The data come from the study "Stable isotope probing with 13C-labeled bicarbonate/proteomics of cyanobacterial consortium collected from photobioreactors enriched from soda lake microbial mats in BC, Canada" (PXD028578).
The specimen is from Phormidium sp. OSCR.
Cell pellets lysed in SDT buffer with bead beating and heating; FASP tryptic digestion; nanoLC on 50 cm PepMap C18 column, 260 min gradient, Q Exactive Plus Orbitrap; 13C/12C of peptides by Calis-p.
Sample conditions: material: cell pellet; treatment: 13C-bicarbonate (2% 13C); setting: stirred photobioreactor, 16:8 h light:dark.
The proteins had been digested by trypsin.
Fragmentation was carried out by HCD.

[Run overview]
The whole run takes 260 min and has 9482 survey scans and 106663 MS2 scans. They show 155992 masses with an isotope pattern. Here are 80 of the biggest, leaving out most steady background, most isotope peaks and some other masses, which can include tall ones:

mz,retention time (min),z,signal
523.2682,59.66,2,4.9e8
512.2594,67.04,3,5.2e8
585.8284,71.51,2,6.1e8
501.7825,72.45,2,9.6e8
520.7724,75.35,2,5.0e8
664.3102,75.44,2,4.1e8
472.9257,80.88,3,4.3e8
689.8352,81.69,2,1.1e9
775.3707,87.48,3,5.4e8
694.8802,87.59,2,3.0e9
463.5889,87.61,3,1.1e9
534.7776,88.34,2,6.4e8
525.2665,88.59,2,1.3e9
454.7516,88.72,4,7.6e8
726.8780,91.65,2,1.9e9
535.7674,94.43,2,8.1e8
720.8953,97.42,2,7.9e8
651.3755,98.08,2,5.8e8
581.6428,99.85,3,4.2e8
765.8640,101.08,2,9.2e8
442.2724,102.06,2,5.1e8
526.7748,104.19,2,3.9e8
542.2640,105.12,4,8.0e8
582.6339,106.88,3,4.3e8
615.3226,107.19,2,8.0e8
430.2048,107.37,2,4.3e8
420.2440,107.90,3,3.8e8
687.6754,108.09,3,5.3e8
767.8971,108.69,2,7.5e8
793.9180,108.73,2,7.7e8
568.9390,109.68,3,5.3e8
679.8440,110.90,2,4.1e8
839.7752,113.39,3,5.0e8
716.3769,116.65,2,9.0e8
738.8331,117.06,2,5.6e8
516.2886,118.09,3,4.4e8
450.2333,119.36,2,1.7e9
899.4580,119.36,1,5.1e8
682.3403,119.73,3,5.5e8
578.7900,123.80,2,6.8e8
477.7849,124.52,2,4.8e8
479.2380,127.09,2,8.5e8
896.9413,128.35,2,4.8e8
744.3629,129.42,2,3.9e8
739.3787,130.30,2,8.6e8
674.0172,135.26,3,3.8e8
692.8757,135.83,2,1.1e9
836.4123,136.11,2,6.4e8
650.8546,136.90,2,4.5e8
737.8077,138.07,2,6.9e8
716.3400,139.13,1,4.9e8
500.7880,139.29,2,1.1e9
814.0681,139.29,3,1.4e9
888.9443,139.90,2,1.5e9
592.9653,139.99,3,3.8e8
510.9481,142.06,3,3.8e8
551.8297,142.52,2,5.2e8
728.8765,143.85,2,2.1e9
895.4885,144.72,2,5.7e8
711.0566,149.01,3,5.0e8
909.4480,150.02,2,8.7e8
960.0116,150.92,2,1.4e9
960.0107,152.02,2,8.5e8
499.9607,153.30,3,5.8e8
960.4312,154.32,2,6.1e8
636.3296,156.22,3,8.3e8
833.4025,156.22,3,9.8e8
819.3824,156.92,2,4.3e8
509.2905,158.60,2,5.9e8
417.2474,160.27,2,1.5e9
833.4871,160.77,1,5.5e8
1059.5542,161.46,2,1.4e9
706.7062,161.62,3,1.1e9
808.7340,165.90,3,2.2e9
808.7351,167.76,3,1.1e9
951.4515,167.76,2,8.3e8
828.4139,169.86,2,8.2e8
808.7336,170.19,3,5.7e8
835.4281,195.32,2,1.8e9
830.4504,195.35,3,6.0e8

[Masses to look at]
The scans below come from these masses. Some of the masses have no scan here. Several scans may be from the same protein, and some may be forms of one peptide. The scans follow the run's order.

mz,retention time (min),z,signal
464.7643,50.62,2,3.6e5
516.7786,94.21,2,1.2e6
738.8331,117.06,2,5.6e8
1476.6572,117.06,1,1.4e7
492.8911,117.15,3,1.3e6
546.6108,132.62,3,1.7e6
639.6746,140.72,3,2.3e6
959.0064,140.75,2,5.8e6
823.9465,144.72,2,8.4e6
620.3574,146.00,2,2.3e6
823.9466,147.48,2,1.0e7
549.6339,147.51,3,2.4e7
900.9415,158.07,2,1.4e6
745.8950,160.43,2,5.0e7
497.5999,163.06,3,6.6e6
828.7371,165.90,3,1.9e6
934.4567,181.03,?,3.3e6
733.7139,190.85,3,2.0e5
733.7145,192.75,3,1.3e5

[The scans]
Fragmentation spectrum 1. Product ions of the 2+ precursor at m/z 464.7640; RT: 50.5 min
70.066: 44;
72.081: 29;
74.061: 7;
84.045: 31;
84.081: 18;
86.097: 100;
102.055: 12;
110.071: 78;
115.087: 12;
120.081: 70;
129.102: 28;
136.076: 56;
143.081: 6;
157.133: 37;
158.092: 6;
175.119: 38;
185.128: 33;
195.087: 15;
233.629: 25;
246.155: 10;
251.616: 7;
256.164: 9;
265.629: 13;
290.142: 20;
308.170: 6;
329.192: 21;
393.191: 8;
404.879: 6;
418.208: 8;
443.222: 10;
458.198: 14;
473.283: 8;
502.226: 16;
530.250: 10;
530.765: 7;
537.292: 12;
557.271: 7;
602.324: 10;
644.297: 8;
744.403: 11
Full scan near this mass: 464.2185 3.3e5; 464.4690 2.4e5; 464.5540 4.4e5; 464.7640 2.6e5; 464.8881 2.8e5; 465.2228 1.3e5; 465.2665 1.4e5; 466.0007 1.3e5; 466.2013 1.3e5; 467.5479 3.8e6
Ranked matches:
#1 IAAAEAQVR, almost certain
Fragment matches: 72.081 imm(V); 84.045 imm(E-H2O); 86.097 imm(L/I); 102.055 imm(E); 157.133 a2; 158.092 y1-NH3; 175.119 y1; 185.128 b2; 256.164 b3; 473.283 y4; 602.324 y5; 744.403 y7

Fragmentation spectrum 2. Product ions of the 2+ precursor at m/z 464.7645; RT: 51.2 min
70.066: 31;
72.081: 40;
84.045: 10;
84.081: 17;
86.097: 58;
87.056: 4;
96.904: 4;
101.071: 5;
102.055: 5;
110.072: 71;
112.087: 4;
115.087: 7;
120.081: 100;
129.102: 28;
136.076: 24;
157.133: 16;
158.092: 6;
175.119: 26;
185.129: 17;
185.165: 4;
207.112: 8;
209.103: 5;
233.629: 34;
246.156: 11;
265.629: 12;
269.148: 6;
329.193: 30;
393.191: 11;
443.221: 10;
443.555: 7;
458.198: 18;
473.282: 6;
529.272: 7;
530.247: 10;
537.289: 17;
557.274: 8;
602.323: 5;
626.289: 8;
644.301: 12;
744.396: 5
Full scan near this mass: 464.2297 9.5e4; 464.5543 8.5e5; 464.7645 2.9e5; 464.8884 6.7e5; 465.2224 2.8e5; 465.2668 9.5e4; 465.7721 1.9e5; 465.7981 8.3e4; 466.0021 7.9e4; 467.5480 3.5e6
Same precursor as scan 1. The peaks in common include that scan's b2, y1, y4, y5 and y7.
Ranked matches:
#1 IAAAEAQVR, highly likely
Fragment matches: 72.081 imm(V); 84.045 imm(E-H2O); 86.097 imm(L/I); 101.071 imm(Q); 102.055 imm(E); 112.087 imm(R-NH3); 157.133 a2; 158.092 y1-NH3; 175.119 y1; 185.129 b2; 473.282 y4; 602.323 y5; 744.396 y7

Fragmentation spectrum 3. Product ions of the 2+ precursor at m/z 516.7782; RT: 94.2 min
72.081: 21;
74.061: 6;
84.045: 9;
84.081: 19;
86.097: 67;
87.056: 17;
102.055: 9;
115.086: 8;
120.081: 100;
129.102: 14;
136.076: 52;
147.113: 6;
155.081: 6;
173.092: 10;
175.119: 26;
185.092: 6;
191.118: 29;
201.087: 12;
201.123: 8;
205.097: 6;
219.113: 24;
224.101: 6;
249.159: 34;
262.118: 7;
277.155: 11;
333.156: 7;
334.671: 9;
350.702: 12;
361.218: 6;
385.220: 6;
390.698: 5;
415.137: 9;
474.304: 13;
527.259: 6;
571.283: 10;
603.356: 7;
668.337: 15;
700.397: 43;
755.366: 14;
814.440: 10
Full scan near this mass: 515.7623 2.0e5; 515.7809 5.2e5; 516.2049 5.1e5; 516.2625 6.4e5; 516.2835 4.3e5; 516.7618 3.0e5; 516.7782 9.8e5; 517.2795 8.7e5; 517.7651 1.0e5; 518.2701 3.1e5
Ranked matches:
#1 FANPELSVR, almost certain
Fragment matches: 72.081 imm(V); 84.045 imm(E-H2O); 86.097 imm(L/I); 87.056 imm(N); 102.055 imm(E); 120.081 imm(F); 175.119 y1; 191.118 a2; 201.123 internal LS; 219.113 b2; 333.156 b3; 350.702 y6++; 361.218 y3; 474.304 y4; 700.397 y6; 814.440 y7

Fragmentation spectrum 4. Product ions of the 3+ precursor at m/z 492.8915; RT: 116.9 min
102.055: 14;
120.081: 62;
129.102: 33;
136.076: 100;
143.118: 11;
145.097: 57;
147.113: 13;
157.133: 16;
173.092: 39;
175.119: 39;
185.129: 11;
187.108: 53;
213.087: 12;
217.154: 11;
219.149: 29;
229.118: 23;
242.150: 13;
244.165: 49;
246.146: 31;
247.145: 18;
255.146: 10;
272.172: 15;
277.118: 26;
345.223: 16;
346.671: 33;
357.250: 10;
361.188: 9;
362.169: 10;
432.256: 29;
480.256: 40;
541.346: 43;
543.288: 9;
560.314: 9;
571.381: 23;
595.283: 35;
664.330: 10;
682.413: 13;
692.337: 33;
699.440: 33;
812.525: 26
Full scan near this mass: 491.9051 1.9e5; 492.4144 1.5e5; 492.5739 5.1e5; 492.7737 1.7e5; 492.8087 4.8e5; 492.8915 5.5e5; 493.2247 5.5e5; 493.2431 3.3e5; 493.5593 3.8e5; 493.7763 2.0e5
Ranked matches:
#1 YGC(+57.02)IAGYPDGTFR, highly likely
Fragment matches: 120.081 imm(F); 136.076 imm(Y); 175.119 y1; 242.150 internal IAG; 346.671 y6++; 480.256 y4; 595.283 y5; 692.337 y6

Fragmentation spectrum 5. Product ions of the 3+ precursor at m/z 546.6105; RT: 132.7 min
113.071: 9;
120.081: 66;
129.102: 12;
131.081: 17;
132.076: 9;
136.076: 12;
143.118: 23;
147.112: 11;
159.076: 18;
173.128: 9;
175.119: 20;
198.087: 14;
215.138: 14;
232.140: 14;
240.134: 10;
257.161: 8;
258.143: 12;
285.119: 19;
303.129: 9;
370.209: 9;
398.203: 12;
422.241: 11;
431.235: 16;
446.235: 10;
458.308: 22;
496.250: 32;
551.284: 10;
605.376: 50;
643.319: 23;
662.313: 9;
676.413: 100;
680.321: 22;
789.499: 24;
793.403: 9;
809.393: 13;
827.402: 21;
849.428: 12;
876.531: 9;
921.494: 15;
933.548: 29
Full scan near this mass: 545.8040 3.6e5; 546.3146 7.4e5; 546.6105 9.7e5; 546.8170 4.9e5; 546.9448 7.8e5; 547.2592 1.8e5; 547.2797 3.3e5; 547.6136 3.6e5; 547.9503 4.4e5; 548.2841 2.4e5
Ranked matches: no confident match

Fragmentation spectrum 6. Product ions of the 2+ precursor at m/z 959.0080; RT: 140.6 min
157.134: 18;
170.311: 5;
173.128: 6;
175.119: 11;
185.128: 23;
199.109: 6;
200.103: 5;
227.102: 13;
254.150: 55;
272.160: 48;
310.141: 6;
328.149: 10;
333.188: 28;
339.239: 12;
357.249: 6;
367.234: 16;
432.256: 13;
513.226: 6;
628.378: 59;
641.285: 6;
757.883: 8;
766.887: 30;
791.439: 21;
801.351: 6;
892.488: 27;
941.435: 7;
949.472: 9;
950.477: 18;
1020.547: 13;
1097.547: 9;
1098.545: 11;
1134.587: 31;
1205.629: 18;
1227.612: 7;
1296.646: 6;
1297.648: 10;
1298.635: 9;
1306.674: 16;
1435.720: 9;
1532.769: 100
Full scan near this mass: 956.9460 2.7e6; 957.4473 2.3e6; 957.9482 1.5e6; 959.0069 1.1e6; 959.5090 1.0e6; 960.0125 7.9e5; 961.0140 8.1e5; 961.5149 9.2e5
Ranked matches:
#1 ALSIPETANQTYPVVGTR, almost certain
Fragment matches: 157.134 a2; 175.119 y1; 185.128 b2; 199.109 internal PE-CO; 227.102 internal PE; 254.150 b3-H2O; 272.160 b3; 310.141 internal PET-H2O; 328.149 internal PET; 333.188 y3; 367.234 b4-H2O; 432.256 y4; 513.226 internal PETAN; 628.378 y6; 641.285 internal PETANQ; 757.883 y14-H2O++; 766.887 y14++; 791.439 y7; 892.488 y8; 1020.547 y9; 1134.587 y10; 1205.629 y11; 1306.674 y12; 1435.720 y13; 1532.769 y14

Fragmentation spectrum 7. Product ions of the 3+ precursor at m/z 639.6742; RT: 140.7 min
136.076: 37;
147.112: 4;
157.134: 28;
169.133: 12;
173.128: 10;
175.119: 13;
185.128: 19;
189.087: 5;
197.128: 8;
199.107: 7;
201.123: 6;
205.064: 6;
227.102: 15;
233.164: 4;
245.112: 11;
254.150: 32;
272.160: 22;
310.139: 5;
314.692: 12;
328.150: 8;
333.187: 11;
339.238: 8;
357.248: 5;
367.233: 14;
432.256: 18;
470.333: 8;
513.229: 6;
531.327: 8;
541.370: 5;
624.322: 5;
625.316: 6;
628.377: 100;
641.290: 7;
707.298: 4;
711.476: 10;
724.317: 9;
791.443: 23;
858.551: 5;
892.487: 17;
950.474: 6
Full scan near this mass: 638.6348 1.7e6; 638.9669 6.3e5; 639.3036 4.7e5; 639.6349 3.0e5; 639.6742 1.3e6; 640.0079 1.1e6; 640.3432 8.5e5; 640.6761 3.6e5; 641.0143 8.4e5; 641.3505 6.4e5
The same neutral mass as scan 6, in a different charge state and at about the same time. The peaks in common include that scan's b2, b3, y1, y3, y4, y6, y7 and y8.
Ranked matches:
#1 ALSIPETANQTYPVVGTR, almost certain
Fragment matches: 136.076 imm(Y); 157.134 a2; 169.133 internal PV-CO; 173.128 internal LS-CO; 175.119 y1; 185.128 b2; 197.128 internal PV; 199.107 internal PE-CO; 201.123 internal LS; 227.102 internal PE; 254.150 b3-H2O; 272.160 b3; 310.139 internal PET-H2O; 314.692 y6++; 328.150 internal PET; 333.187 y3; 367.233 b4-H2O; 432.256 y4; 513.229 internal PETAN; 531.327 y5; 628.377 y6; 641.290 internal PETANQ; 791.443 y7; 892.487 y8

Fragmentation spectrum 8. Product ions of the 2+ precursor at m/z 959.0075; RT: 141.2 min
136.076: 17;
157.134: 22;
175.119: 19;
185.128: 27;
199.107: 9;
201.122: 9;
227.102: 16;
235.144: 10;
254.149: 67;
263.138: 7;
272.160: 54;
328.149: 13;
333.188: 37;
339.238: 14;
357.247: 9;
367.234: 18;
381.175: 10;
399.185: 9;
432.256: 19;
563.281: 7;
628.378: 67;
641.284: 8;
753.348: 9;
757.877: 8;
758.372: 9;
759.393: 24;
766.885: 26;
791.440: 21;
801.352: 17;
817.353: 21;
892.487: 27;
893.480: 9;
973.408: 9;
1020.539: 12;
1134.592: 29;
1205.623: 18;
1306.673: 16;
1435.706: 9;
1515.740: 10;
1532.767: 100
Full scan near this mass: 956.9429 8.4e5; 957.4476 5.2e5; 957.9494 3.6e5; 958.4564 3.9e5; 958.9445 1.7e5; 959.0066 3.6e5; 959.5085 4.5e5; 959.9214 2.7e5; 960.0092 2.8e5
Same neutral mass as scan 7, in a different charge state. The peaks in common include that scan's b2, b3, y1, y3, y4, y6, y7 and y8.
Ranked matches:
#1 ALSIPETANQTYPVVGTR, almost certain
Fragment matches: 136.076 imm(Y); 157.134 a2; 175.119 y1; 185.128 b2; 199.107 internal PE-CO; 201.122 internal LS; 227.102 internal PE; 254.149 b3-H2O; 272.160 b3; 328.149 internal PET; 333.188 y3; 367.234 b4-H2O; 399.185 internal PETA; 432.256 y4; 628.378 y6; 641.284 internal PETANQ; 757.877 y14-H2O++; 758.372 y14-NH3++; 766.885 y14++; 791.440 y7; 892.487 y8; 1020.539 y9; 1134.592 y10; 1205.623 y11; 1306.673 y12; 1435.706 y13; 1515.740 y14-NH3; 1532.767 y14

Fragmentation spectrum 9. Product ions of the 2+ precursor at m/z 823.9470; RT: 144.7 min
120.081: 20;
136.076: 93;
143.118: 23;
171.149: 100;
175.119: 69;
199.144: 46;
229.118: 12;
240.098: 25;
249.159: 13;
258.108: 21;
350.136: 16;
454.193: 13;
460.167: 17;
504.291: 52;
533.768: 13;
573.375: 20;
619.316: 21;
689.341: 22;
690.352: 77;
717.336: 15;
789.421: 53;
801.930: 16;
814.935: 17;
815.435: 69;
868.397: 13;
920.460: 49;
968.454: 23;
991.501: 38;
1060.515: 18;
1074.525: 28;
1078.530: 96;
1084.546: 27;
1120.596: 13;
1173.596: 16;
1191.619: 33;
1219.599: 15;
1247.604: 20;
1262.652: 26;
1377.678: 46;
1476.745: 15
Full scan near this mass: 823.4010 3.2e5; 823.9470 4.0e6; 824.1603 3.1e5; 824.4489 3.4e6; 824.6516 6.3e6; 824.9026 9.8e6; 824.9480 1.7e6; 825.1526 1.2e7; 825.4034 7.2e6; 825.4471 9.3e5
Ranked matches:
#1 RLQEEFAAELATLR, highly likely
Fragment matches: 120.081 imm(F); 175.119 y1; 573.375 y5; 689.341 y12++; 814.935 precursor-H2O++; 815.435 precursor-NH3++; 1074.525 b9; 1120.596 y10; 1377.678 y12

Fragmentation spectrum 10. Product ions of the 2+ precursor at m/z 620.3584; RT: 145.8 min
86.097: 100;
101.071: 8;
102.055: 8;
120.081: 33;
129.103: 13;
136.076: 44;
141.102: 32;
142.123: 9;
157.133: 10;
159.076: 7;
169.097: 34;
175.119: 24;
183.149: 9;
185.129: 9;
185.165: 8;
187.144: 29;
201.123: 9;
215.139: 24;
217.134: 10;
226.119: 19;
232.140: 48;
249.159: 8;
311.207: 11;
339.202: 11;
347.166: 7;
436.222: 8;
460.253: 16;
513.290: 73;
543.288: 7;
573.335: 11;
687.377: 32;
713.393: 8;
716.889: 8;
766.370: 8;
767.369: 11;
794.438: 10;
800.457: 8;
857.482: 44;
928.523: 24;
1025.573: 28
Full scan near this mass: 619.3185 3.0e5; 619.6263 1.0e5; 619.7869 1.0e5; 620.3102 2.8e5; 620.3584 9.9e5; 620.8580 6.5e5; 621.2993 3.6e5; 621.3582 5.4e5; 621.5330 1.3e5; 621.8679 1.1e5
Ranked matches:
#1 LTPAGLNLLDGR, almost certain
Fragment matches: 86.097 imm(L/I); 141.102 internal PA-CO; 169.097 internal PA; 175.119 y1; 187.144 a2; 215.139 b2; 226.119 internal PAG; 232.140 y2; 339.202 internal PAGL; 347.166 y3; 460.253 y4; 513.290 y10++; 573.335 y5; 687.377 y6; 800.457 y7; 857.482 y8; 928.523 y9; 1025.573 y10

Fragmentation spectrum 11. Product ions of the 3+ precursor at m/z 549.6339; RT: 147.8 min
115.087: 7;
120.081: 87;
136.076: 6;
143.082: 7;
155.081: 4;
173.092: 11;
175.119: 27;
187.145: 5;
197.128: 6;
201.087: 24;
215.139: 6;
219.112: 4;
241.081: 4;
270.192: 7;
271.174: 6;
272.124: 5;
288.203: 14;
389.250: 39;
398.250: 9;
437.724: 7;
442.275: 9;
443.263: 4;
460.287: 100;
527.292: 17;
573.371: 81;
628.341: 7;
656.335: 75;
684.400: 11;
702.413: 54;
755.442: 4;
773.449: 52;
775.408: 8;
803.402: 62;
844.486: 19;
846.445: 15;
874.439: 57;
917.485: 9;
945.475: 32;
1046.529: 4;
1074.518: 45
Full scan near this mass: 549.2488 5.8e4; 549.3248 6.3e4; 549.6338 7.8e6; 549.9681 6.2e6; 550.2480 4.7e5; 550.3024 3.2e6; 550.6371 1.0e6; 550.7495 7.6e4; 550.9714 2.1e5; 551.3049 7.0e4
Same neutral mass as scan 9, at another charge, but 3 min later. Recurring here: that scan's b9, y1 and y5.
Ranked matches:
#1 RLQEEFAAELATLR, almost certain
Fragment matches: 115.087 internal AA-CO; 120.081 imm(F); 143.082 internal AA; 155.081 internal AT-H2O; 173.092 internal AT; 175.119 y1; 187.145 internal TL-CO; 197.128 internal TL-H2O; 201.087 internal AE; 215.139 internal TL; 219.112 internal FA; 270.192 b2; 271.174 y2-NH3; 272.124 internal AAE; 288.203 y2; 389.250 y3; 398.250 b3; 437.724 b7++; 442.275 y4-H2O; 443.263 y4-NH3; 460.287 y4; 527.292 b4; 573.371 y5; 628.341 a5; 656.335 b5; 684.400 y6-H2O; 702.413 y6; 755.442 y7-H2O; 773.449 y7; 775.408 a6; 803.402 b6; 844.486 y8; 846.445 a7; 874.439 b7; 917.485 a8; 945.475 b8; 1046.529 a9; 1074.518 b9

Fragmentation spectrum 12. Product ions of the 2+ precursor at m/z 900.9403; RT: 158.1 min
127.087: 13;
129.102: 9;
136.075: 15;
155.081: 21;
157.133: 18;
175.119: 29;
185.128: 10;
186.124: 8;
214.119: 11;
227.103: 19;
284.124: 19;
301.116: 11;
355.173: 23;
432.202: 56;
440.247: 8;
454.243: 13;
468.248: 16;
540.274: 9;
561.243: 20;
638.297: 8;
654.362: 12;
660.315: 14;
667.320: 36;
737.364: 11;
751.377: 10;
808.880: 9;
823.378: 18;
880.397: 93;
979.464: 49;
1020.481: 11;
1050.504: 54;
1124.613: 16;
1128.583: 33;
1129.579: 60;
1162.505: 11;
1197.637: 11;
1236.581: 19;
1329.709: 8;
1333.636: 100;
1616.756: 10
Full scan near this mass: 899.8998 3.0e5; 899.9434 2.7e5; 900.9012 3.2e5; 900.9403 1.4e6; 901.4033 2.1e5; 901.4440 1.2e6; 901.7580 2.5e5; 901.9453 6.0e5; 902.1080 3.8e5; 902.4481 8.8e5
Ranked matches:
#1 AIGPEPWAVGYVEPC(+57.02)R, almost certain
Fragment matches: 127.087 internal GP-CO; 136.075 imm(Y); 155.081 internal GP; 157.133 a2; 175.119 y1; 185.128 b2; 227.103 internal PE; 284.124 internal GPE; 432.202 y3; 440.247 a5; 454.243 internal PWAV; 468.248 b5; 561.243 y4; 660.315 y5; 667.320 y11++; 751.377 b7; 808.880 y14++; 823.378 y6; 880.397 y7; 979.464 y8; 1050.504 y9; 1236.581 y10; 1333.636 y11; 1616.756 y14

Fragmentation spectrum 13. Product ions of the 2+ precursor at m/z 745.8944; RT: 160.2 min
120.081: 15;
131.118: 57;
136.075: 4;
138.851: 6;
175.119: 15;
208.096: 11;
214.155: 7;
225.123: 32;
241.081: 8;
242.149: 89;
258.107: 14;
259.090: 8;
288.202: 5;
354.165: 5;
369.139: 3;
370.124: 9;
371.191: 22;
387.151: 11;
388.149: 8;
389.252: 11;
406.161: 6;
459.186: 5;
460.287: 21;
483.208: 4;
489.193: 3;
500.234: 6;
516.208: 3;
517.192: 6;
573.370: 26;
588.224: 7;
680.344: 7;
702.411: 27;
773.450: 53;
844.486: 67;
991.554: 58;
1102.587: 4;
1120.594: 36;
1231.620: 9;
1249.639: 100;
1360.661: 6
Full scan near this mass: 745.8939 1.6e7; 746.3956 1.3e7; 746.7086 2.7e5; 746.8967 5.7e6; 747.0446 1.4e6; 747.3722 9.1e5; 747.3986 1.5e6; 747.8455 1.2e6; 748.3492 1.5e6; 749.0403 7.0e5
Against scan 9, this peptide measures about 156.11 Da lighter. Recurring here: that scan's y1, y5 and y10.
Ranked matches:
#1 LQEEFAAELATLR, almost certain
Fragment matches: 120.081 imm(F); 175.119 y1; 214.155 a2; 225.123 b2-NH3; 241.081 internal EE-H2O; 242.149 b2; 258.107 internal QE; 259.090 internal EE; 288.202 y2; 354.165 b3-NH3; 369.139 internal QEE-H2O; 371.191 b3; 387.151 internal QEE; 388.149 internal EEF-H2O; 389.252 y3; 406.161 internal EEF; 460.287 y4; 483.208 b4-NH3; 500.234 b4; 573.370 y5; 680.344 y12-H2O++; 702.411 y6; 773.450 y7; 844.486 y8; 991.554 y9; 1102.587 y10-H2O; 1120.594 y10; 1231.620 y11-H2O; 1249.639 y11; 1360.661 y12-NH3

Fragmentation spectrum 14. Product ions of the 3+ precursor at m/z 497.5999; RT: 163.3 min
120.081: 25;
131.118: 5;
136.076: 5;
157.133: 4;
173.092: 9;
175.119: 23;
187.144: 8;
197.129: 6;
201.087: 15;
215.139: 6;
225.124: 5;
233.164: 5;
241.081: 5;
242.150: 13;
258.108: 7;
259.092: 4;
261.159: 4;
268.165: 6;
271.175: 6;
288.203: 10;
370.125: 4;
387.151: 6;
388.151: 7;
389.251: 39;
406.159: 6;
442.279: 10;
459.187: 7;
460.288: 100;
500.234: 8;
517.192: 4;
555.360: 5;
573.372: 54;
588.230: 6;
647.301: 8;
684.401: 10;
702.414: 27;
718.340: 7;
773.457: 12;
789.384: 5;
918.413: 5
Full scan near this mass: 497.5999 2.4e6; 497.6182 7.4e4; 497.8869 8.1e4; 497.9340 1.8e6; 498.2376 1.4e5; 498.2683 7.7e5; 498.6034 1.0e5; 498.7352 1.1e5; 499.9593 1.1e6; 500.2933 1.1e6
The same neutral mass as scan 13, in a different charge state, but 3 min later. The peaks in common include that scan's b4, y1, y2, y3, y4, y5, y6 and y7.
Ranked matches:
#1 LQEEFAAELATLR, almost certain
Fragment matches: 120.081 imm(F); 173.092 internal AT; 175.119 y1; 187.144 internal TL-CO; 197.129 internal TL-H2O; 201.087 internal AE; 215.139 internal TL; 225.124 b2-NH3; 241.081 internal EE-H2O; 242.150 b2; 258.108 internal QE; 259.092 internal EE; 271.175 y2-NH3; 288.203 y2; 387.151 internal QEE; 388.151 internal EEF-H2O; 389.251 y3; 406.159 internal EEF; 442.279 y4-H2O; 460.288 y4; 500.234 b4; 555.360 y5-H2O; 573.372 y5; 647.301 b5; 684.401 y6-H2O; 702.414 y6; 718.340 b6; 773.457 y7; 789.384 b7; 918.413 b8

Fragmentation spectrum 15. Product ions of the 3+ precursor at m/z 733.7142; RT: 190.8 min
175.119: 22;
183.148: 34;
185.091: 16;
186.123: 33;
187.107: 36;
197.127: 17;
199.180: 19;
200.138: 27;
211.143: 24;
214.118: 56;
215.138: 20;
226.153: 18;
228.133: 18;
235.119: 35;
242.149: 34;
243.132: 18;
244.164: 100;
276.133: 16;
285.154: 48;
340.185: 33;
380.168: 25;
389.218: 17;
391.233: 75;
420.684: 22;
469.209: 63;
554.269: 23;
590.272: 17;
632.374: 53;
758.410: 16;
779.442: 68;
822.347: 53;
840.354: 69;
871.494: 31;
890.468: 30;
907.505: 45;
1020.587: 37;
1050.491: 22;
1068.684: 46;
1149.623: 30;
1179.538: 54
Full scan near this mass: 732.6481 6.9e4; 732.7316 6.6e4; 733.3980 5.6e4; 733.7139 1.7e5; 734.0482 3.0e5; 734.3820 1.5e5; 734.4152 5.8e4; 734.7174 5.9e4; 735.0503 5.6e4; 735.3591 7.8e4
Ranked matches:
#1 HPYGVGNDPLEIQFGAIFPK, almost certain
Fragment matches: 183.148 internal PL-CO; 211.143 internal PL; 214.118 internal GVG; 215.138 internal LE-CO; 226.153 y2-H2O; 235.119 b2; 242.149 internal IQ; 243.132 internal LE; 244.164 y2; 276.133 internal QF; 340.185 internal PLE; 380.168 b3-H2O; 389.218 internal IQF; 391.233 y3; 420.684 b8++; 469.209 b9++; 554.269 b5; 590.272 b11++; 632.374 y6; 779.442 y7; 822.347 b8-H2O; 840.354 b8; 890.468 y8-NH3; 907.505 y8; 1020.587 y9; 1050.491 b10; 1149.623 y10; 1179.538 b11

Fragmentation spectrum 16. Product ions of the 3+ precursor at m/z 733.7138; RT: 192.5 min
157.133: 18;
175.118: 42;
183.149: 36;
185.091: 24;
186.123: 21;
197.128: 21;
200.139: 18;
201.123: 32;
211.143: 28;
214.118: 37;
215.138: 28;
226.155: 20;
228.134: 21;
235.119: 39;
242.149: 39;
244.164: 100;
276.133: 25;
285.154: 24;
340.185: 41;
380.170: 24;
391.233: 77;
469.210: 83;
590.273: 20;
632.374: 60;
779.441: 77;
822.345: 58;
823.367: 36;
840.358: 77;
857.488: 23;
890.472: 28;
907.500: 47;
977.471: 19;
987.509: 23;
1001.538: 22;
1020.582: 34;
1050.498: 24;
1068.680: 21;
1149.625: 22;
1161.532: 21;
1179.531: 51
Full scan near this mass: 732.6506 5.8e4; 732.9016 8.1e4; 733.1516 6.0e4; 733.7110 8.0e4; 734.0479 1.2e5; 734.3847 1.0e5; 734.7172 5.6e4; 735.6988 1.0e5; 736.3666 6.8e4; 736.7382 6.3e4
The same precursor as scan 15, but 2 min later. Shared peaks include scan 15's b11++, y2, y3, y6, y7, y8, y9 and y10.
Ranked matches:
#1 HPYGVGNDPLEIQFGAIFPK, almost certain
Fragment matches: 183.149 internal PL-CO; 211.143 internal PL; 214.118 internal GVG; 226.155 y2-H2O; 235.119 b2; 242.149 internal IQ; 244.164 y2; 276.133 internal QF; 340.185 internal PLE; 380.170 b3-H2O; 391.233 y3; 469.210 b9++; 590.273 b11++; 632.374 y6; 779.441 y7; 822.345 b8-H2O; 840.358 b8; 890.472 y8-NH3; 907.500 y8; 1020.582 y9; 1050.498 b10; 1149.625 y10; 1161.532 b11-H2O; 1179.531 b11

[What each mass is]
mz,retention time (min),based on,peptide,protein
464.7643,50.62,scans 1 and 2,IAAAEAQVR,-
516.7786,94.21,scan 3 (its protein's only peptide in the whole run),FANPELSVR,Aldose epimerase (A0A1U7IXN5) (rests on one peptide)
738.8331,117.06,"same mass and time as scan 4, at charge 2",YGC(+57.02)IAGYPDGTFR,Carbohydrate-selective porin OprB (K9VJ21)
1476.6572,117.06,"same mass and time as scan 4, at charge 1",YGC(+57.02)IAGYPDGTFR,Carbohydrate-selective porin OprB (K9VJ21)
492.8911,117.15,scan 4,YGC(+57.02)IAGYPDGTFR,Carbohydrate-selective porin OprB (K9VJ21)
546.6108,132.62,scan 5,not assigned,-
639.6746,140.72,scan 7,ALSIPETANQTYPVVGTR,-
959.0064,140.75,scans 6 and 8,ALSIPETANQTYPVVGTR,-
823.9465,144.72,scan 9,RLQEEFAAELATLR,Carbohydrate-selective porin OprB (K9VJ21)
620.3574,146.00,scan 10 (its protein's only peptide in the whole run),LTPAGLNLLDGR,peptidylprolyl isomerase (K9VCK9) (rests on one peptide)
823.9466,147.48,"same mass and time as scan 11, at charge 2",RLQEEFAAELATLR,Carbohydrate-selective porin OprB (K9VJ21)
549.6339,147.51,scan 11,RLQEEFAAELATLR,Carbohydrate-selective porin OprB (K9VJ21)
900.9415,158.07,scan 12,AIGPEPWAVGYVEPC(+57.02)R,-
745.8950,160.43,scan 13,LQEEFAAELATLR,Carbohydrate-selective porin OprB (K9VJ21)
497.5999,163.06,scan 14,LQEEFAAELATLR,Carbohydrate-selective porin OprB (K9VJ21)
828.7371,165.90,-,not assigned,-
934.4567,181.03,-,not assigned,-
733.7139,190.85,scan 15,HPYGVGNDPLEIQFGAIFPK,-
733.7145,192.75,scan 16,HPYGVGNDPLEIQFGAIFPK,-

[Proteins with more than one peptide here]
- Scans 4, 9, 11, 13 and 14: 3 peptides of Carbohydrate-selective porin OprB (Osc7112_3133, K9VJ21, Phormidium nigroviride). These scans cover residues 235-247 and 290-303 of its 736 residues.